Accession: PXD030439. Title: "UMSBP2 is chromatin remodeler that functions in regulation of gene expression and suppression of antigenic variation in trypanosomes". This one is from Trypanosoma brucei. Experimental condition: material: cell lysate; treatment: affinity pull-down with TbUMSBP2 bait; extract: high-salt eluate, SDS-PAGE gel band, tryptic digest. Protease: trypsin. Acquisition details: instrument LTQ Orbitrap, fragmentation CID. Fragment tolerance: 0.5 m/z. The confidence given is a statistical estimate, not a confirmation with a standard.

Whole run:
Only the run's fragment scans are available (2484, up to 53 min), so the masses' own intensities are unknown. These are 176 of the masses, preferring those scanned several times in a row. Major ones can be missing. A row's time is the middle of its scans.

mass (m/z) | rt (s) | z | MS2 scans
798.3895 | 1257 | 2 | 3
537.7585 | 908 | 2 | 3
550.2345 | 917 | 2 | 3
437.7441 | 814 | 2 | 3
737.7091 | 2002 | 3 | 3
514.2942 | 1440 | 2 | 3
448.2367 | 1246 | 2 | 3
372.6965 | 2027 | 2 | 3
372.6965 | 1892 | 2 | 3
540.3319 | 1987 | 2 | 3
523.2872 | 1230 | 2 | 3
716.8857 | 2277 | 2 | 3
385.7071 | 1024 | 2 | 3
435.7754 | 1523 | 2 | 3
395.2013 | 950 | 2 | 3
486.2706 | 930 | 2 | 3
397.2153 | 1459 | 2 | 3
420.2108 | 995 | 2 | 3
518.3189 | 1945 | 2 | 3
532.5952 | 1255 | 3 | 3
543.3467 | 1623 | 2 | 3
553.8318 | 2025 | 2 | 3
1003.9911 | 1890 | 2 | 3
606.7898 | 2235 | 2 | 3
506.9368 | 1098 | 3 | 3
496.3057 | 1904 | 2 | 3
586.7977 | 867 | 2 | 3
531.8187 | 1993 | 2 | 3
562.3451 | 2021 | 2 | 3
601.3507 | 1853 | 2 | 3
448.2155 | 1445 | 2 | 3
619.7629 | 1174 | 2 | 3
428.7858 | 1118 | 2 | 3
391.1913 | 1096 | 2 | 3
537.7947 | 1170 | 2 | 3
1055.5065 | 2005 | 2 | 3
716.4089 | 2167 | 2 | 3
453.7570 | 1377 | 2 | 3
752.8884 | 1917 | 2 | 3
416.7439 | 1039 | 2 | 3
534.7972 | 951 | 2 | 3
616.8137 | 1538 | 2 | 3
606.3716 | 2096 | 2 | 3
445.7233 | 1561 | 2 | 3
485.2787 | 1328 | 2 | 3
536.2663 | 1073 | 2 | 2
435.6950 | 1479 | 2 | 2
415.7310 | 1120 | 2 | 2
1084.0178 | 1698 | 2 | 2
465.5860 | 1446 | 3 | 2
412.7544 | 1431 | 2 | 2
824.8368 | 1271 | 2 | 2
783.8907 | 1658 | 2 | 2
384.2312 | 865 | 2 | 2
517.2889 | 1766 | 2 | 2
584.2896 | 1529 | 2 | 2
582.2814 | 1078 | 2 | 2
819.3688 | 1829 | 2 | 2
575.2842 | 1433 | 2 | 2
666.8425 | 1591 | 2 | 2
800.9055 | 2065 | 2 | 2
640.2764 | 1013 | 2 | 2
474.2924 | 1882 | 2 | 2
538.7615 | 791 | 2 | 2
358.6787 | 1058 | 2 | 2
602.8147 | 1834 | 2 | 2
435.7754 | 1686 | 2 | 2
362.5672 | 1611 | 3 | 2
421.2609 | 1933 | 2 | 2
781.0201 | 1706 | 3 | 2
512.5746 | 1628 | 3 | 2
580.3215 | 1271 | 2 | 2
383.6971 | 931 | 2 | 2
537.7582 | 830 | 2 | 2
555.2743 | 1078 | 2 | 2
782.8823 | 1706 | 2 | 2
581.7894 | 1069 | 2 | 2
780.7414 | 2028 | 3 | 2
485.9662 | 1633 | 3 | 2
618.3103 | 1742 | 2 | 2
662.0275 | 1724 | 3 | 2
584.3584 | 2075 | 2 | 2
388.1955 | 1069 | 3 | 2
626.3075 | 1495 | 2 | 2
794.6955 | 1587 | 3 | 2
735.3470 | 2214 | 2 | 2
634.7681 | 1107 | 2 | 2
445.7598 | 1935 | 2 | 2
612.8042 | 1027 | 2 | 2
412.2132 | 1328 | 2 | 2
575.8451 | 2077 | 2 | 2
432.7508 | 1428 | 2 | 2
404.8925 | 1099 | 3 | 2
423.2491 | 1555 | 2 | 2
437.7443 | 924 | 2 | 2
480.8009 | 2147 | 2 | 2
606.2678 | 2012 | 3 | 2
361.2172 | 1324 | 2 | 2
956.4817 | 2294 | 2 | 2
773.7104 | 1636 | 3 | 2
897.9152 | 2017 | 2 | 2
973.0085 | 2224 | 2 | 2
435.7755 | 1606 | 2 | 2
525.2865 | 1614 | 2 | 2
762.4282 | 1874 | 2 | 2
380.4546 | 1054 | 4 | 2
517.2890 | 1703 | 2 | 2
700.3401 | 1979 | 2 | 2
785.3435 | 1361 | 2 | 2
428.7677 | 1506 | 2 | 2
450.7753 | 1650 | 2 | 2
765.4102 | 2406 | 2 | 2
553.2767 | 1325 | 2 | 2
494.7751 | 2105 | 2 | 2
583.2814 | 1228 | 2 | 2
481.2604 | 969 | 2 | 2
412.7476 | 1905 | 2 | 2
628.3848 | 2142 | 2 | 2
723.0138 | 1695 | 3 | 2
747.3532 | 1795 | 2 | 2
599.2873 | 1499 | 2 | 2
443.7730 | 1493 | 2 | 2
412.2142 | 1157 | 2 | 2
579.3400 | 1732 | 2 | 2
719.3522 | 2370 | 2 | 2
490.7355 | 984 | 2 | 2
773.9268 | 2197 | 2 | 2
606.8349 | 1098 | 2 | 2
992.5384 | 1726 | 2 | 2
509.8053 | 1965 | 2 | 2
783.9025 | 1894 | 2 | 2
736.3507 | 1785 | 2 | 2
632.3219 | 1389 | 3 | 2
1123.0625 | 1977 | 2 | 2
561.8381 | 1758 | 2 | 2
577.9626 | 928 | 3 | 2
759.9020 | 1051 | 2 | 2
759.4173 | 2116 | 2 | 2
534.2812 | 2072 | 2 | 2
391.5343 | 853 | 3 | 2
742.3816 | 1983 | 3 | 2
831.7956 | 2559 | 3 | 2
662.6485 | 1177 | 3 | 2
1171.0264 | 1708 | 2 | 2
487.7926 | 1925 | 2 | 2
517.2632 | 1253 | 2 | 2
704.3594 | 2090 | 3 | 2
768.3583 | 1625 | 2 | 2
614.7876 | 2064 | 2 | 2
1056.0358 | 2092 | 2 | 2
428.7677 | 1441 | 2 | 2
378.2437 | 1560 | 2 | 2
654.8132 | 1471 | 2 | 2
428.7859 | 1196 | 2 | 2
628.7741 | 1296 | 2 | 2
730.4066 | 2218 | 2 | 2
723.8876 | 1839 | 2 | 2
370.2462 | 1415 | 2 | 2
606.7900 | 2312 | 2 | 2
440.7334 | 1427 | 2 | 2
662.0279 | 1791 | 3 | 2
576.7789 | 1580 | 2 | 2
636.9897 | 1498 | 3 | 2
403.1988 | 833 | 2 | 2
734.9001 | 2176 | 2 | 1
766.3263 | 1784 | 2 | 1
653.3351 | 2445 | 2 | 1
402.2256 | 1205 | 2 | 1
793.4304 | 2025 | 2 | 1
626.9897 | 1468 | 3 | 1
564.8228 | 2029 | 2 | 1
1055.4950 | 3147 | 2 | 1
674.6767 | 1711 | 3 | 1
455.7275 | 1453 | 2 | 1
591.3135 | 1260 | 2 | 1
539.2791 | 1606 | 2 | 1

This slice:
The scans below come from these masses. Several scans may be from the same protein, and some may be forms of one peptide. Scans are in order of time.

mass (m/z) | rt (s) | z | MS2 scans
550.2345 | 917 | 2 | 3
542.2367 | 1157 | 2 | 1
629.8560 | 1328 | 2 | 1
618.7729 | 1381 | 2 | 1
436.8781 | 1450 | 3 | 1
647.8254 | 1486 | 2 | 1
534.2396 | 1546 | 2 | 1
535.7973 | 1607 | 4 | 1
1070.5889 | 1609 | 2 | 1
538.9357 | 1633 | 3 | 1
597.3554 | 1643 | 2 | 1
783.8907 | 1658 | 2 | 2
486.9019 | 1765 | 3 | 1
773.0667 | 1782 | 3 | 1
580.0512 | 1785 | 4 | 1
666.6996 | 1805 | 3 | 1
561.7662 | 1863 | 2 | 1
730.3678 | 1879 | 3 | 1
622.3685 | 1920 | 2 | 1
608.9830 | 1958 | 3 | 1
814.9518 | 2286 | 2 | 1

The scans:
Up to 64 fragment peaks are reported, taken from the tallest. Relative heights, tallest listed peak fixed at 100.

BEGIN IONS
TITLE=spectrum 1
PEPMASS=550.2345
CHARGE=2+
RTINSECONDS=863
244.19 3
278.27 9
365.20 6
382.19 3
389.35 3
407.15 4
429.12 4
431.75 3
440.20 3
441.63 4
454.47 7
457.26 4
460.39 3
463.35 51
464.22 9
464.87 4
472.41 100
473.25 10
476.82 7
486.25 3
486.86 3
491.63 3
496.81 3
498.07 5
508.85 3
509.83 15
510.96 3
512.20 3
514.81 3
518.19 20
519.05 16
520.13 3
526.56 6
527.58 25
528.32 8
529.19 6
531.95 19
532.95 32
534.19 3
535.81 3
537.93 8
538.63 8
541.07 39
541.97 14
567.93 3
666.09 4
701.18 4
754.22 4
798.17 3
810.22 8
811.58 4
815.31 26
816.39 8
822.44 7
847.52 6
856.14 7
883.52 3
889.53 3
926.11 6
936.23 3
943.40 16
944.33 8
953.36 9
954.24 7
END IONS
Candidate peptides:
* GVQNM[Oxidation]M[Oxidation]EMK, 0.99
Protein: Elongation factor 2 (Tb10.70.2650, Q38BE4)
Fragment matches:
y2 278.27
b4-NH3 382.19
y3 407.15
y7-H2O²⁺ 463.35
y7²⁺ 472.41
b5-H2O 528.32
parent-H2O²⁺ 541.07
y6 815.31
y6+i 816.39
b7 822.44
y7 943.40
y7+i 944.33
b8 953.36
b8+i 954.24

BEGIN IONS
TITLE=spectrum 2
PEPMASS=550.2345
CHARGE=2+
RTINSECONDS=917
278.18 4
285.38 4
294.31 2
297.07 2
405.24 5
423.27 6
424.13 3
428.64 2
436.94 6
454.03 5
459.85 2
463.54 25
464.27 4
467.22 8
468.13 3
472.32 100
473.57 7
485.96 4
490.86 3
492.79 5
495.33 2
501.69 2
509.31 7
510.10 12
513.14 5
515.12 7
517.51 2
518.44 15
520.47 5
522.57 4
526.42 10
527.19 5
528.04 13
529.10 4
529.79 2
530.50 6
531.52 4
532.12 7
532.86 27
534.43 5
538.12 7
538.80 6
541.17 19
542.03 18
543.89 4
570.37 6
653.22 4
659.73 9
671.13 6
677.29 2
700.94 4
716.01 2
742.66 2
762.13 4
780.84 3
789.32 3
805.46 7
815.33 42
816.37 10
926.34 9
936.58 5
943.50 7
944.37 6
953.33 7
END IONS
Same precursor as scan 1. A modification may sit on another residue here, which would move the fragments between the two sites. Recurring here: scan 1's b8, y6, y7 and y7²⁺.
Candidate peptides:
* GVQNMM[Oxidation]EM[Oxidation]K, 0.95
Protein: Elongation factor 2 (Tb10.70.2650, Q38BE4)
Fragment matches:
y2 294.31
y3-H2O 405.24
y3 423.27
y7²⁺ 472.32
parent-H2O²⁺ 541.17
y4 570.37
b6 677.29
b7-NH3 789.32
y6 815.33
y6+i 816.37
y7-NH3 926.34
y7 943.50
b8 953.33

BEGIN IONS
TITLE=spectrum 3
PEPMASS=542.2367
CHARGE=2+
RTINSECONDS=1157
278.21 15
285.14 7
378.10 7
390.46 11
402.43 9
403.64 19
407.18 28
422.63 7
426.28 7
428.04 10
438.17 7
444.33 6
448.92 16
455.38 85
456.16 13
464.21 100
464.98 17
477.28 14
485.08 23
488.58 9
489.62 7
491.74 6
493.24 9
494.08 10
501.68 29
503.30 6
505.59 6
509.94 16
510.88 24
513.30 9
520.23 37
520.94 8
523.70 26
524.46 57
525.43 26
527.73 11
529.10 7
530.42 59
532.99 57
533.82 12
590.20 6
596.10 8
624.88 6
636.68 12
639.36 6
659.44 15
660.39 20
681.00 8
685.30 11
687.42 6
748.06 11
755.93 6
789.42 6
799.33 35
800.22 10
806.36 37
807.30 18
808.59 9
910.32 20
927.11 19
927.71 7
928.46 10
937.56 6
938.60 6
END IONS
Against scan 1, the neutral mass is about 16.00 Da lighter. Shared peaks include scan 1's y2 and y3. Shifted by that mass, divided by the ion's charge: that scan's b7 to 806.36, y6 to 799.33, y7²⁺ to 464.21.
Candidate peptides:
* GVQNM[Oxidation]MEMK, 0.90
* GVQNMM[Oxidation]EMK, 0.05
These differ only in where the modification sits.
Protein: Elongation factor 2 (Tb10.70.2650, Q38BE4)
Fragment matches (best match):
y2 278.21
b3 285.14
y3 407.18
y7-H2O²⁺ 455.38
y7²⁺ 464.21
parent-H2O²⁺ 532.99
y5 685.30
b7-NH3 789.42
y6 799.33
y6+i 800.22
b7 806.36
b7+i 807.30
y7-NH3 910.32

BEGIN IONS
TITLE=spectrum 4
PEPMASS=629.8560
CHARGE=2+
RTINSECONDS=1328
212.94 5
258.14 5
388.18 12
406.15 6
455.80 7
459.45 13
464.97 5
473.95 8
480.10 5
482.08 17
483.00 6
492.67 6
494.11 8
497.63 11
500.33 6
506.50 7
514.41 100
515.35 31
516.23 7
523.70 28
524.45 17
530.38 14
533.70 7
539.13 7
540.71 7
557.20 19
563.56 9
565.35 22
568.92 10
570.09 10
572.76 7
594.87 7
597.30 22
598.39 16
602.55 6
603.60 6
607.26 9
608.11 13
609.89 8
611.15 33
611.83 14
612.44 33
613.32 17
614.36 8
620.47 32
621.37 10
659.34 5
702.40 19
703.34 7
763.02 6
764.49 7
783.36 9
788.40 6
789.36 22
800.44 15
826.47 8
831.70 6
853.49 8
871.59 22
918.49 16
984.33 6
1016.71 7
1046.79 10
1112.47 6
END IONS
Candidate peptides:
* LVQESATAALQK, 0.99
Protein: Importin 1 (Tb09.211.4360, Q38D75)
Fragment matches:
y2-NH3 258.14
y3 388.18
y4 459.45
y10²⁺ 523.70
y5 530.38
b5-H2O 539.13
b5 557.20
parent-H2O²⁺ 620.47
y7 702.40
y7+i 703.34
b8-NH3 783.36
y8 789.36
b8 800.44
b9-H2O 853.49
b9 871.59
y9 918.49
b10 984.33
y10 1046.79
b11 1112.47

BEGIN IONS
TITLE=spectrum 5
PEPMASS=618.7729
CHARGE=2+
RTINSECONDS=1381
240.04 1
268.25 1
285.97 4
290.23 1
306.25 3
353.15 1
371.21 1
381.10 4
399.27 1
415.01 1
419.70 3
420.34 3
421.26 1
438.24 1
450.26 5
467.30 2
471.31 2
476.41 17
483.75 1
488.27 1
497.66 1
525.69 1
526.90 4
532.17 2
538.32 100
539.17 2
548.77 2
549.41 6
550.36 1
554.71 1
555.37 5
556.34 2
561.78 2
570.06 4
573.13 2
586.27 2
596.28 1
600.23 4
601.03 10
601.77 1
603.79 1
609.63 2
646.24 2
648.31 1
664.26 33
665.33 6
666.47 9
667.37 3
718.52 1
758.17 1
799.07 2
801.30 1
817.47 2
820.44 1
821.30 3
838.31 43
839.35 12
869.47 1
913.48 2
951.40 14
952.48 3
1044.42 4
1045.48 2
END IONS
Candidate peptides:
* EGVLC[Propionamide]DENMR, 0.90
Protein: Elongation factor 2 (Tb10.70.2650, Q38BE4)
Fragment matches:
b3 285.97
y2 306.25
b4-H2O 381.10
y6²⁺ 419.70
y3 420.34
y3+i 421.26
y7²⁺ 476.41
y4-NH3 532.17
y4 549.41
y4+i 550.36
b5-H2O 555.37
b5-H2O+i 556.34
b5 573.13
y5 664.26
y5+i 665.33
y6-NH3 821.30
y6 838.31
y6+i 839.35
y7 951.40
y7+i 952.48
b9-H2O 1044.42

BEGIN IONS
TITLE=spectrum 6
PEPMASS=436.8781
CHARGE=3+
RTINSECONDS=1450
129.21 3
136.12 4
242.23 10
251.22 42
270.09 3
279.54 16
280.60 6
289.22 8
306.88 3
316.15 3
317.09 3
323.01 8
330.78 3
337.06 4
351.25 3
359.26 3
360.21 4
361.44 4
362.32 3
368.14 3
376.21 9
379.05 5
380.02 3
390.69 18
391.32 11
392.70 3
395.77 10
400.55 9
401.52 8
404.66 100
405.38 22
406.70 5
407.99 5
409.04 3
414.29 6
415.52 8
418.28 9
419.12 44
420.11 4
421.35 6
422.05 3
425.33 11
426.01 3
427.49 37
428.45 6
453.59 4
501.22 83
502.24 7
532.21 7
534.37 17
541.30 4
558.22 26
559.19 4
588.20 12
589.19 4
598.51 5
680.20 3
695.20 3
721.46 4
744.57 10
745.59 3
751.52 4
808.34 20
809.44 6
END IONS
Candidate peptides:
* KIWC[Carbamidomethyl]YGPDNR, 0.99
Protein: Elongation factor 2 (Tb10.70.2650, Q38BE4)
Fragment matches:
Y immonium 136.12
b2 242.23
y4²⁺ 251.22
y5²⁺ 279.54
y2 289.22
b5²⁺ 376.21
b6-H2O²⁺ 395.77
b6²⁺ 404.66
y4 501.22
y4+i 502.24
y8²⁺ 534.37
y5 558.22
y5+i 559.19
b4 588.20
b4+i 589.19
y6 721.46
b6 808.34
b6+i 809.44

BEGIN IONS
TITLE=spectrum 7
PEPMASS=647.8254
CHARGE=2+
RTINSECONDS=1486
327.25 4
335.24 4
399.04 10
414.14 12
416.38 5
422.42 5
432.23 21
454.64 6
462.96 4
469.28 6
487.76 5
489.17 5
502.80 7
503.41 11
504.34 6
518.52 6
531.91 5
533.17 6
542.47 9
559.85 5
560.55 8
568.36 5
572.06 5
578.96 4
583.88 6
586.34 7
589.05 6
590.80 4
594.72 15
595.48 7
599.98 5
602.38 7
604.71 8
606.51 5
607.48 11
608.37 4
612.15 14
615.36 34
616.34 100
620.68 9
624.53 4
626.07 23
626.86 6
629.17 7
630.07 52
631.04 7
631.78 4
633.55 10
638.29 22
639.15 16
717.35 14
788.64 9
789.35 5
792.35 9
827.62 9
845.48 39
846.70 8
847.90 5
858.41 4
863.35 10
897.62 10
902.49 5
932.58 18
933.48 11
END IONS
Candidate peptides:
* TGGFSGADVAGTVR, 0.99
Protein: Vesicle-fusing ATPase (Tb11.55.0012, Q386Y6)
Fragment matches:
a4 335.24
y4 or b5-H2O 432.23
b6-H2O 489.17
y5 503.41
y6 602.38
y7 717.35
y8 788.64
b9 792.35
y9 845.48
b10 863.35
b11-H2O 902.49
y10 932.58
y10+i 933.48

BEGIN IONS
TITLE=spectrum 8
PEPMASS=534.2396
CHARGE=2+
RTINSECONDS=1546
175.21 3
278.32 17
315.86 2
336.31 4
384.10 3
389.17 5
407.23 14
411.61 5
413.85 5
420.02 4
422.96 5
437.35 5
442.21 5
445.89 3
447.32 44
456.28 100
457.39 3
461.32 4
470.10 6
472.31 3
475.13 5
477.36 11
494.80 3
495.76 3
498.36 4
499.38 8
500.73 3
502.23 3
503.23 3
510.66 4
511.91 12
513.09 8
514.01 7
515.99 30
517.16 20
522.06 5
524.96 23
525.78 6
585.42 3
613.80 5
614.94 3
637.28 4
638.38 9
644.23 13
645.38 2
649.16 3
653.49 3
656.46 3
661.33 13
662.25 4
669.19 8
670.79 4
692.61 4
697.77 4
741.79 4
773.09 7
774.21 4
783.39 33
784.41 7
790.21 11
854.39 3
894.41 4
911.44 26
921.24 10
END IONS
Compared with scan 3, the neutral mass is about 15.99 Da lighter. Recurring here: that scan's y2 and y3. Shifted by that mass, divided by the ion's charge: that scan's b7 to 790.21, y5 to 669.19, y6 to 783.39, y7²⁺ to 456.28.
Candidate peptides:
* GVQNMMEMK, 0.99
Protein: Elongation factor 2 (Tb10.70.2650, Q38BE4)
Fragment matches:
y2 278.32
y3-H2O 389.17
y3 407.23
y7-H2O²⁺ 447.32
y7²⁺ 456.28
b6-NH3 644.23
b6-NH3+i 645.38
b6 661.33
b6+i 662.25
y5 669.19
y6 783.39
y6+i 784.41
b7 790.21
y7-NH3 894.41
y7 911.44
b8 921.24

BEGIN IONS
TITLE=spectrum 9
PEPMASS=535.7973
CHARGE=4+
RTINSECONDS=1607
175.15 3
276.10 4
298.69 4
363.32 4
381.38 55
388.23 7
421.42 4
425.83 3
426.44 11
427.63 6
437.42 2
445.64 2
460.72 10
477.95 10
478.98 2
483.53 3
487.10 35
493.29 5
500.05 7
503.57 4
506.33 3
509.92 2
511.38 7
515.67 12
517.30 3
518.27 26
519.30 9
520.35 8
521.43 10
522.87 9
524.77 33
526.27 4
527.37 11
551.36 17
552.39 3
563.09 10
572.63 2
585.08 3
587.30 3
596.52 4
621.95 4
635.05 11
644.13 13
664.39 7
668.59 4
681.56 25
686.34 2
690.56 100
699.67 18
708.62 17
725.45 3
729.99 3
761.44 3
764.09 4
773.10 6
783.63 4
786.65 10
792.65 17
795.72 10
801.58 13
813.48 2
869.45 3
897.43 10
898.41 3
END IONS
Candidate peptides:
* RGVIIGEENRPGTPIYNVR, 0.99
Protein: Elongation factor 2 (Tb10.70.2650, Q38BE4)
Fragment matches:
y1 175.15
y6²⁺ 381.38
y3 388.23
b4 426.44
b13³⁺ or y8²⁺ 460.72
y13³⁺ 515.67
b5-H2O 521.43
y4 551.36
y4+i 552.39
b10²⁺ 563.09
b6 596.52
y11-H2O²⁺ 635.05
y11²⁺ 644.13
y5 664.39
b13-H2O²⁺ 681.56
b13²⁺ 690.56
y12²⁺ 708.62
b7 725.45
y6 761.44
y13²⁺ 773.10
b15-H2O²⁺ 786.65
y14-H2O²⁺ 792.65
b15²⁺ 795.72
y14²⁺ 801.58

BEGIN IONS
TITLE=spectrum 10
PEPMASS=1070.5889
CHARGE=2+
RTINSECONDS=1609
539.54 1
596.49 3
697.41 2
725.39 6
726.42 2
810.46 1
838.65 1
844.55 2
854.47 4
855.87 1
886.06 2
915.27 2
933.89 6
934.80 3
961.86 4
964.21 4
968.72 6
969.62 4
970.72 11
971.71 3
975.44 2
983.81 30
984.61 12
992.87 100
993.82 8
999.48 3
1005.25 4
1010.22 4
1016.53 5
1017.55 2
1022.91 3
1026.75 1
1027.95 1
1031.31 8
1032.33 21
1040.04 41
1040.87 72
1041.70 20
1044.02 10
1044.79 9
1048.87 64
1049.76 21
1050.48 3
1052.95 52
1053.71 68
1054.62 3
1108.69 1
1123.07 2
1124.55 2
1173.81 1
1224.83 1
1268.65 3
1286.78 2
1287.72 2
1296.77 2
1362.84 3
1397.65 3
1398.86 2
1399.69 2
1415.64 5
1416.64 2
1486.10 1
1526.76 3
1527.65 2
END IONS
Candidate peptides:
* RGVIIGEENRPGTPIYNVR, 0.99
Protein: Elongation factor 2 (Tb10.70.2650, Q38BE4)
Fragment matches:
b6 596.49
b7 725.39
b7+i 726.42
y7-H2O 844.55
b8 854.47
y17²⁺ 964.21
b18²⁺ or y18-H2O²⁺ 983.81
y18²⁺ 992.87
y9-NH3 999.48
y9 1016.53
y9+i 1017.55
y11-H2O 1268.65
b13-NH3 1362.84
y12-H2O 1397.65
y12 1415.64
y12+i 1416.64
y13-H2O 1526.76

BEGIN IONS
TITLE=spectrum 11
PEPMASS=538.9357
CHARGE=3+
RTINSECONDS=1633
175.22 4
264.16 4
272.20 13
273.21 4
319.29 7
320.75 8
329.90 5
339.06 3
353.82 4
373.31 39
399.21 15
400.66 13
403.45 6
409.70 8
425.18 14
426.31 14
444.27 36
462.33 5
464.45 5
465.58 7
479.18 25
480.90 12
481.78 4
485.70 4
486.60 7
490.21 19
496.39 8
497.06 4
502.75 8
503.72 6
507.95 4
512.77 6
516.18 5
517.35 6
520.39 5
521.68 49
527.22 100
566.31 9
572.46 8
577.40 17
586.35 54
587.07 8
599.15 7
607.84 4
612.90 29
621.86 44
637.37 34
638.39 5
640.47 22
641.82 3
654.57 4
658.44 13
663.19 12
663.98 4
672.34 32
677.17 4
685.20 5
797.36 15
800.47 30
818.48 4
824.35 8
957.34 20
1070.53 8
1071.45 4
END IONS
Candidate peptides:
* RVFYAC[Carbamidomethyl]C[Carbamidomethyl]LTATPR, 0.99
Protein: Elongation factor 2 (Tb10.70.2650, Q38BE4)
Fragment matches:
y1 175.22
y2 272.20
b5²⁺ 319.29
y6-H2O²⁺ 320.75
y6²⁺ 329.90
y3 373.31
b6²⁺ 399.21
y7-H2O²⁺ 400.66
y7²⁺ 409.70
y4 444.27
b7²⁺ 479.18
y8-H2O²⁺ 480.90
y8²⁺ 490.21
b4 566.31
b9-H2O²⁺ 577.40
b9²⁺ 586.35
b10-H2O²⁺ 612.90
b10²⁺ 621.86
b5 637.37
b5+i 638.39
y6 658.44
b11²⁺ 672.34
b6 797.36
y7 818.48
b7 957.34
b8 1070.53
b8+i 1071.45

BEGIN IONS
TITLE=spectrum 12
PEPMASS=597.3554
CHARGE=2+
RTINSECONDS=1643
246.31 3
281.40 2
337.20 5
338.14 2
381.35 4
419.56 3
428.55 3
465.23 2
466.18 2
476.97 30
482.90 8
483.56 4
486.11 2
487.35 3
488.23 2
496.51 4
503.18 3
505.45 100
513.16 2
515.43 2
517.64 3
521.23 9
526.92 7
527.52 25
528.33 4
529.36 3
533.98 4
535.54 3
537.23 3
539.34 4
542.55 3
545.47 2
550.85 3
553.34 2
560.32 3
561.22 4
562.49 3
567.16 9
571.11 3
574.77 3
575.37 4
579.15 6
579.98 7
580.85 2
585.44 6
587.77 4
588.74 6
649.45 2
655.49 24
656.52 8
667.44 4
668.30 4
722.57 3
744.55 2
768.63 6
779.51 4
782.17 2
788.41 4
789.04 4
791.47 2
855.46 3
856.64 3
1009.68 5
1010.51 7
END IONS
Candidate peptides:
* AIGPSIQPALAR, 0.99
Protein: Importin 1 (Tb09.211.4360, Q38D75)
Fragment matches:
y2 246.31
y9²⁺ 476.97
y10²⁺ 505.45
b6-H2O 521.23
y5 527.52
y5+i 528.33
b6 539.34
b7-H2O 649.45
y6 655.49
y6+i 656.52
b7 667.44
y7 768.63
y10 1009.68

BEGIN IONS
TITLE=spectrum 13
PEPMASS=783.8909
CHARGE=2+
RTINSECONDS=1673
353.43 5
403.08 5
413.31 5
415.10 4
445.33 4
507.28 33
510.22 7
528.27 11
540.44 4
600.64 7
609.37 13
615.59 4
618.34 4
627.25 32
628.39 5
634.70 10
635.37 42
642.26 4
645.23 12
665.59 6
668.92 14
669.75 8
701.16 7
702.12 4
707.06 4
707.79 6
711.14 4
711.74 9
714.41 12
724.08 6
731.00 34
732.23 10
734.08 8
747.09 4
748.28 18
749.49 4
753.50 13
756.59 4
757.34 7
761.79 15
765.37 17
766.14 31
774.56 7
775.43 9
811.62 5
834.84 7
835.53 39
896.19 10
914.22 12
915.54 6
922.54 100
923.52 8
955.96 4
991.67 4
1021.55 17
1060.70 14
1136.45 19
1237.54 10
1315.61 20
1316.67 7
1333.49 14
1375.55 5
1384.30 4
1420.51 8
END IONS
Candidate peptides:
* ETVTDVSSIQC[Carbamidomethyl]LSK, 0.99
Protein: Elongation factor 2 (Tb10.70.2650, Q38BE4)
Fragment matches:
a4 403.08
b4-H2O 413.31
y4 507.28
b5-H2O 528.27
y5-NH3 618.34
b6-H2O 627.25
b6-H2O+i 628.39
y5 635.37
b6 645.23
y12²⁺ 668.92
b7-H2O 714.41
y6 748.28
y7 835.53
b9-H2O 914.22
y8 922.54
y8+i 923.52
y9 1021.55
b10 1060.70
y10 1136.45
y11 1237.54
b12-H2O 1315.61
b12 1333.49

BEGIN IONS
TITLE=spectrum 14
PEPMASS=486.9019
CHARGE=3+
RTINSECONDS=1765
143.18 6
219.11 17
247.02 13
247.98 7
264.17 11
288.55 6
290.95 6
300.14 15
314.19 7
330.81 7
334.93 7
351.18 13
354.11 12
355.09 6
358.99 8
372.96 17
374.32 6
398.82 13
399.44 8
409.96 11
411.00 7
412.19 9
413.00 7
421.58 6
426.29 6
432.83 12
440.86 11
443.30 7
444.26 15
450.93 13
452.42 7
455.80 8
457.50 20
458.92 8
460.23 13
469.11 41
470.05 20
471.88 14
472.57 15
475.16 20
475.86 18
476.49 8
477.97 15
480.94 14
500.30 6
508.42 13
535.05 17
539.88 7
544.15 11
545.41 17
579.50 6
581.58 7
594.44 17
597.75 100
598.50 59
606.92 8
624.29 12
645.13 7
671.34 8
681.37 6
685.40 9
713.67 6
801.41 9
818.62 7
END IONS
Against scan 11, this peptide measures about 156.10 Da lighter. The peaks in common include scan 11's y3 and y4. Moved by the same mass, divided by the ion's charge: that scan's b9²⁺ to 508.42 (b8²⁺ here), b11²⁺ to 594.44 (b10²⁺ here).
Candidate peptides:
* VFYAC[Carbamidomethyl]C[Carbamidomethyl]LTATPR, 0.99
Protein: Elongation factor 2 (Tb10.70.2650, Q38BE4)
Fragment matches:
a2 219.11
b2 247.02
y3 372.96
b3 or y7²⁺ 409.96
y4 444.26
b7²⁺ 457.50
b8²⁺ 508.42
b10²⁺ 594.44
y10-H2O²⁺ 597.75
y10²⁺ 606.92

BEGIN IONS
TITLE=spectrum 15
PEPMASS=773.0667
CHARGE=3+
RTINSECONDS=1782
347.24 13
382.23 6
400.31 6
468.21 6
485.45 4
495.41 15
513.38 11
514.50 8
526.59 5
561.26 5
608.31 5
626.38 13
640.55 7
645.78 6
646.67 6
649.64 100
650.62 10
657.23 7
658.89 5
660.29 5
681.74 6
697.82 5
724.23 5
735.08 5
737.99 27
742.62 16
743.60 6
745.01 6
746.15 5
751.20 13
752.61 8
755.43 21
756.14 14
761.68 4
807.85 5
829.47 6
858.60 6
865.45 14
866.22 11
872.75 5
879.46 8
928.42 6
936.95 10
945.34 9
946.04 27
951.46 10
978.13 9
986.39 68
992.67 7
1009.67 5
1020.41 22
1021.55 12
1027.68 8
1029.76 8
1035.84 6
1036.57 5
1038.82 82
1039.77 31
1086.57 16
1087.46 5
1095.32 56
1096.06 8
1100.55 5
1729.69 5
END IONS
Compared with scan 6, the neutral mass is about 1008.57 Da heavier. Shifted by that mass, divided by the ion's charge: that scan's y4²⁺ to 755.43 (y14²⁺ here), y6 to 1729.69 (y16 here), y8²⁺ to 1038.82 (y18²⁺ here).
Candidate peptides:
* KIWC[Carbamidomethyl]YGPDNRGPNVVVDVTK, 0.99
Protein: Elongation factor 2 (Tb10.70.2650, Q38BE4)
Fragment matches:
y3 347.24
a3 400.31
y5 561.26
b10²⁺ 645.78
y12²⁺ 649.64
y6 660.29
y13-H2O²⁺ 697.82
b5 751.20
y14²⁺ 755.43
b14²⁺ 829.47
y16²⁺ 865.45
b16²⁺ 928.42
y17-NH3²⁺ or y17-H2O²⁺ 936.95
y17²⁺ 945.34
b17²⁺ 986.39
b8 1020.41
b8+i 1021.55
y10 1027.68
y18²⁺ 1038.82
y19²⁺ 1095.32
y16 1729.69

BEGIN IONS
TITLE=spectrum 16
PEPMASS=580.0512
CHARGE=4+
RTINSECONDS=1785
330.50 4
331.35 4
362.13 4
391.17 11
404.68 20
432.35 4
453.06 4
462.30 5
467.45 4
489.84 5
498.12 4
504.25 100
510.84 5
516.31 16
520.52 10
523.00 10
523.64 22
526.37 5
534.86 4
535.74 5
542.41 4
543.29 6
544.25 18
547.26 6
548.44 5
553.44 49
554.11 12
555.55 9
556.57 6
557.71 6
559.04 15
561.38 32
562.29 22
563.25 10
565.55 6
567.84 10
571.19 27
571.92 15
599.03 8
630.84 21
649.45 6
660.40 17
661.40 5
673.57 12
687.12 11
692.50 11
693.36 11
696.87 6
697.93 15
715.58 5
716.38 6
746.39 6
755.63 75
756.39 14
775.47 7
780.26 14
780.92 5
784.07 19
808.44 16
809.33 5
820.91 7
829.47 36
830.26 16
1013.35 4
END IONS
The same neutral mass as scan 15, in a different charge state and at about the same time. Recurring here: that scan's b14²⁺, y5, y6, y12²⁺ and y14²⁺.
Candidate peptides:
* KIWC[Carbamidomethyl]YGPDNRGPNVVVDVTK, 0.99
Protein: Elongation factor 2 (Tb10.70.2650, Q38BE4)
Fragment matches:
b6²⁺ 404.68
y4 462.30
y14³⁺ 504.25
b13³⁺ 520.52
y5-H2O 543.29
y5-NH3 544.25
b14³⁺ 553.44
y5 561.38
b9²⁺ 567.84
y17³⁺ 630.84
y12²⁺ 649.45
y6 660.40
y6+i 661.40
y14²⁺ 755.63
y15²⁺ 784.07
b6 808.44
b6+i 809.33
b14²⁺ 829.47

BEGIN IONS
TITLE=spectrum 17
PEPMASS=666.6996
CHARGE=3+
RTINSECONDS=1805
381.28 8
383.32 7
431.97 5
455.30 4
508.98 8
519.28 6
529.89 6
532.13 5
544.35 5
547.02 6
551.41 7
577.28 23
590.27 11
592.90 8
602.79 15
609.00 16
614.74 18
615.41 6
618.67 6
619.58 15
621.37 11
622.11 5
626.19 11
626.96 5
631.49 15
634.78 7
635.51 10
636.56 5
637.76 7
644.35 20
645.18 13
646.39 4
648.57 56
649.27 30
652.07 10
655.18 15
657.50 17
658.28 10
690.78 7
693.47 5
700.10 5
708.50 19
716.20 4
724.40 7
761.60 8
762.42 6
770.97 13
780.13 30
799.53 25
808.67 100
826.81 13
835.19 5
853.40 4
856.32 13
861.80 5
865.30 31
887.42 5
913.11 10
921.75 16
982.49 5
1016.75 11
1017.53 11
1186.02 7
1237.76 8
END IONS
Compared with scan 9, this peptide measures about 142.08 Da lighter. The peaks in common include that scan's y4, y6, y6²⁺, y11²⁺ and y12²⁺. Moved by the same mass, divided by the ion's charge: that scan's b13²⁺ to 619.58 (b12²⁺ here), b15²⁺ to 724.40 (b14²⁺ here).
Candidate peptides:
* GVIIGE[Methyl]ENRPGTPIYNVR, 0.80
* GVIIGEE[Methyl]NRPGTPIYNVR, 0.05
These differ only in where the modification sits.
Protein: Elongation factor 2 (Tb10.70.2650, Q38BE4)
Fragment matches (best match):
y6²⁺ 381.28
b4 383.32
y9²⁺ 508.98
y4 551.41
y15³⁺ 577.28
y16³⁺ 614.74
b12²⁺ 619.58
y11²⁺ 644.35
y12²⁺ 708.50
b14²⁺ 724.40
y6 761.60
y13-H2O²⁺ 770.97
y13²⁺ 780.13
y14-H2O²⁺ 799.53
y14²⁺ 808.67
y15²⁺ 865.30
y16²⁺ 921.75
b9 982.49
y9 1016.75
b12 1237.76

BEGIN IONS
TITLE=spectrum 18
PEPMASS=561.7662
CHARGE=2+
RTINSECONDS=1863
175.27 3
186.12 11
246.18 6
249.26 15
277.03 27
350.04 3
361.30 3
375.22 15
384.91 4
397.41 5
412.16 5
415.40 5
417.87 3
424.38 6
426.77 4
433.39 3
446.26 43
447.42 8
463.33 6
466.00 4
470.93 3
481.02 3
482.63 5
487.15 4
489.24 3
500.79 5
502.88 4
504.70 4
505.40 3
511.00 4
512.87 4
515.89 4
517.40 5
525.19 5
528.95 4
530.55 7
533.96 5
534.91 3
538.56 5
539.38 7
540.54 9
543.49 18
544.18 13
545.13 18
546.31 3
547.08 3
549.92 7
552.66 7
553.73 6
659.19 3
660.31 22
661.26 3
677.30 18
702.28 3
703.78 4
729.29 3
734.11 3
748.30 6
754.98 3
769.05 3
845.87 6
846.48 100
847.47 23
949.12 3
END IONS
Candidate peptides:
* FEWDVAEAR, 0.99
Protein: Elongation factor 2 (Tb10.70.2650, Q38BE4)
Fragment matches:
y1 175.27
y2 246.18
a2 249.26
b2 277.03
y3 375.22
y4 446.26
y4+i 447.42
b3 463.33
y5 545.13
y5+i 546.31
y6 660.31
y6+i 661.26
b5 677.30
b6 748.30
y7 846.48
y7+i 847.47

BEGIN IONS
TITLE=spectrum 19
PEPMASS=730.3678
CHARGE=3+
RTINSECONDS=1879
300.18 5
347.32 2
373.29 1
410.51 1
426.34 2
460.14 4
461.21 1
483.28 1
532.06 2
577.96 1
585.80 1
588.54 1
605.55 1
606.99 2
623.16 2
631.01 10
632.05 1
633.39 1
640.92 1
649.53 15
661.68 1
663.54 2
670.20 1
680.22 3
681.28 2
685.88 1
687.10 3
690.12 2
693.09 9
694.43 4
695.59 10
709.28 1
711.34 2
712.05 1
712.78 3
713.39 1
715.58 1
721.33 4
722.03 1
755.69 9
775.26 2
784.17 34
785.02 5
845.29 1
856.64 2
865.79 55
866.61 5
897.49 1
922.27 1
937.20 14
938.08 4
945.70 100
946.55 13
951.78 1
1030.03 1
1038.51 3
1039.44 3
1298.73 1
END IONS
Compared with scan 16, the neutral mass is about 128.09 Da lighter. Recurring here: that scan's y12²⁺, y14²⁺, y15²⁺ and y17³⁺. Shifted by that mass: scan 16's b6 to 680.22 (b5 here).
Candidate peptides:
* IWC[Carbamidomethyl]YGPDNRGPNVVVDVTK, 0.90
Protein: Elongation factor 2 (Tb10.70.2650, Q38BE4)
Fragment matches:
b2 300.18
y3 347.32
b3 460.14
b3+i 461.21
b4 623.16
y17³⁺ 631.01
y12²⁺ 649.53
b5 680.22
y18³⁺ 693.09
y14²⁺ 755.69
y15²⁺ 784.17
y16²⁺ 865.79
y17²⁺ 945.70
y18²⁺ 1038.51

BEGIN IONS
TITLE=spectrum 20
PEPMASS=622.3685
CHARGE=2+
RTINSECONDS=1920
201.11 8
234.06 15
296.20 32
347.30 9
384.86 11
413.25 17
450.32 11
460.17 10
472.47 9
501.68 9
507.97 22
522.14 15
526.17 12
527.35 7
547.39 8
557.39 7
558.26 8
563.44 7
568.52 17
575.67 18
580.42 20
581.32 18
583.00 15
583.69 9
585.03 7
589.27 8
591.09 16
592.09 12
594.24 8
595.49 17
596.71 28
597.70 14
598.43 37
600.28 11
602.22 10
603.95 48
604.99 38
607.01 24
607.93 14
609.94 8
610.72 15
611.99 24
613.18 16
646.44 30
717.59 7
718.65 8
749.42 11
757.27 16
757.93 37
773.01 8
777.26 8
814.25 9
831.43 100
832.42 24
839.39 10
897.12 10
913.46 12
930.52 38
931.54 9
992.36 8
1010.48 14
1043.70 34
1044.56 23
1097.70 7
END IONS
Candidate peptides:
* VTIVNAADIISK, 0.99
Protein: Vesicle-fusing ATPase (Tb11.55.0012, Q386Y6)
Fragment matches:
b2 201.11
y2 234.06
b3-H2O 296.20
y3 347.30
b4 413.25
y4 460.17
y5-H2O 557.39
b6-H2O 580.42
b6 598.43
y6 646.44
y7 717.59
y8 831.43
y8+i 832.42
y9 930.52
y9+i 931.54
b10 1010.48
y10 1043.70
y10+i 1044.56
b11 1097.70

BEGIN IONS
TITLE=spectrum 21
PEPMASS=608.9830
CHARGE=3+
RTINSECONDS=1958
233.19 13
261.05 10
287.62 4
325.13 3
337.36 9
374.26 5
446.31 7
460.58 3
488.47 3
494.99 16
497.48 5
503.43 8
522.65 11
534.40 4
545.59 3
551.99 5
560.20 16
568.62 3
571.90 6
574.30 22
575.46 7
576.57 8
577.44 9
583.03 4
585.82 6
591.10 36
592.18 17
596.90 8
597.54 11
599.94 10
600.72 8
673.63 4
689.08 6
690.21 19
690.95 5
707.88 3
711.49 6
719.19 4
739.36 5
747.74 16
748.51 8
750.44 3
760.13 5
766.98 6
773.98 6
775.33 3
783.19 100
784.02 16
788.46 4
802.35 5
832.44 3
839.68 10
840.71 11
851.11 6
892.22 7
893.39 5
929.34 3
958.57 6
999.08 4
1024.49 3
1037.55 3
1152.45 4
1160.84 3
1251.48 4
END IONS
Candidate peptides:
* FLADKFEWDVAEARK, 0.99
Protein: Elongation factor 2 (Tb10.70.2650, Q38BE4)
Fragment matches:
a2 233.19
b2 261.05
y6²⁺ 337.36
y3 374.26
y4 503.43
y13³⁺ 522.65
y14³⁺ 560.20
y5 574.30
y11²⁺ 690.21
y12²⁺ 747.74
y13²⁺ 783.19
y7 788.46
y14²⁺ 839.68
b8 1037.55
b9 1152.45
b10 1251.48

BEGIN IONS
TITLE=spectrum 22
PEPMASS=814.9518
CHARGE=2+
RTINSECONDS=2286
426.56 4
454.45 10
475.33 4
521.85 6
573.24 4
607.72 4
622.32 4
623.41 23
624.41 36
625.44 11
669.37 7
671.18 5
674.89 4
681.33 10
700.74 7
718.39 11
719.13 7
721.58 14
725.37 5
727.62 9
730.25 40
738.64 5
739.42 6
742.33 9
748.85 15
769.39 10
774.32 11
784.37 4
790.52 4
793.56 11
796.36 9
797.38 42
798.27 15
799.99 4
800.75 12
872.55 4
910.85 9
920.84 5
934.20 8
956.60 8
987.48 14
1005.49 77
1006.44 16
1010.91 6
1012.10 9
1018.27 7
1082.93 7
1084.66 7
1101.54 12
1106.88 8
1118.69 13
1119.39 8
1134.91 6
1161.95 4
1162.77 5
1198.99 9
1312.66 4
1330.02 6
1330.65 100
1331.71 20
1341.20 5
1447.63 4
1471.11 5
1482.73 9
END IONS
Candidate peptides:
* GLKPDIPGLDTFLDK, 0.99
Protein: Elongation factor 2 (Tb10.70.2650, Q38BE4)
Fragment matches:
y5 623.41
b6 624.41
b6+i 625.44
b7 721.58
y13²⁺ 730.25
y9-H2O 987.48
y9 1005.49
y10-NH3 1101.54
y10 1118.69
y12-H2O 1312.66
y12 1330.65
y12+i 1331.71
b14 1482.73

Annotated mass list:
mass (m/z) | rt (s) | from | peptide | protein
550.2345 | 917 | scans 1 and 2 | GVQNM[Oxidation]M[Oxidation]EMK | Elongation factor 2 (Q38BE4)
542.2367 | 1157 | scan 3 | GVQNM[Oxidation]MEMK (site uncertain) | Elongation factor 2 (Q38BE4)
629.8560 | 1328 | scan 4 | LVQESATAALQK | Importin 1 (Q38D75)
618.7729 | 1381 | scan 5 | EGVLC[Propionamide]DENMR | Elongation factor 2 (Q38BE4)
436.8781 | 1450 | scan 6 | KIWC[Carbamidomethyl]YGPDNR | Elongation factor 2 (Q38BE4)
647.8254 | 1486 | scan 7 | TGGFSGADVAGTVR | Vesicle-fusing ATPase (Q386Y6)
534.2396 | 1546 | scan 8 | GVQNMMEMK | Elongation factor 2 (Q38BE4)
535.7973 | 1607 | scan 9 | RGVIIGEENRPGTPIYNVR | Elongation factor 2 (Q38BE4)
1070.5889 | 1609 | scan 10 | RGVIIGEENRPGTPIYNVR | Elongation factor 2 (Q38BE4)
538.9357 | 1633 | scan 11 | RVFYAC[Carbamidomethyl]C[Carbamidomethyl]LTATPR | Elongation factor 2 (Q38BE4)
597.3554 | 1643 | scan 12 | AIGPSIQPALAR | Importin 1 (Q38D75)
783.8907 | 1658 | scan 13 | ETVTDVSSIQC[Carbamidomethyl]LSK | Elongation factor 2 (Q38BE4)
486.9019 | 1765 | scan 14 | VFYAC[Carbamidomethyl]C[Carbamidomethyl]LTATPR | Elongation factor 2 (Q38BE4)
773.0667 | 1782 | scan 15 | KIWC[Carbamidomethyl]YGPDNRGPNVVVDVTK | Elongation factor 2 (Q38BE4)
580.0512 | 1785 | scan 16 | KIWC[Carbamidomethyl]YGPDNRGPNVVVDVTK | Elongation factor 2 (Q38BE4)
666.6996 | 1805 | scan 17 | GVIIGE[Methyl]ENRPGTPIYNVR (site uncertain) | Elongation factor 2 (Q38BE4)
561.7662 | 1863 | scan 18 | FEWDVAEAR | Elongation factor 2 (Q38BE4)
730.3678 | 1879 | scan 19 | IWC[Carbamidomethyl]YGPDNRGPNVVVDVTK | Elongation factor 2 (Q38BE4)
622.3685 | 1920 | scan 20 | VTIVNAADIISK | Vesicle-fusing ATPase (Q386Y6)
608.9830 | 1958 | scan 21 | FLADKFEWDVAEARK | Elongation factor 2 (Q38BE4)
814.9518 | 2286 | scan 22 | GLKPDIPGLDTFLDK | Elongation factor 2 (Q38BE4)

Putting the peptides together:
- Scans 1, 2, 3, 5, 6, 8, 9, 10, 11, 13, 14, 15, 16, 17, 18, 19, 21 and 22: 13 peptides of Elongation factor 2 (Tb10.70.2650, Q38BE4). These scans cover residues 568-581, 622-664, 677-686, 715-727, 755-773 and 831-845 of its 846 residues.
- Scans 4 and 12: 2 peptides of Importin 1 (Tb09.211.4360, Q38D75). These scans cover residues 525-536 and 628-639 of its 939 residues.
- Scans 7 and 20: 2 peptides of Vesicle-fusing ATPase (Tb11.55.0012, Q386Y6). These scans cover residues 312-323 and 484-497 of its 888 residues.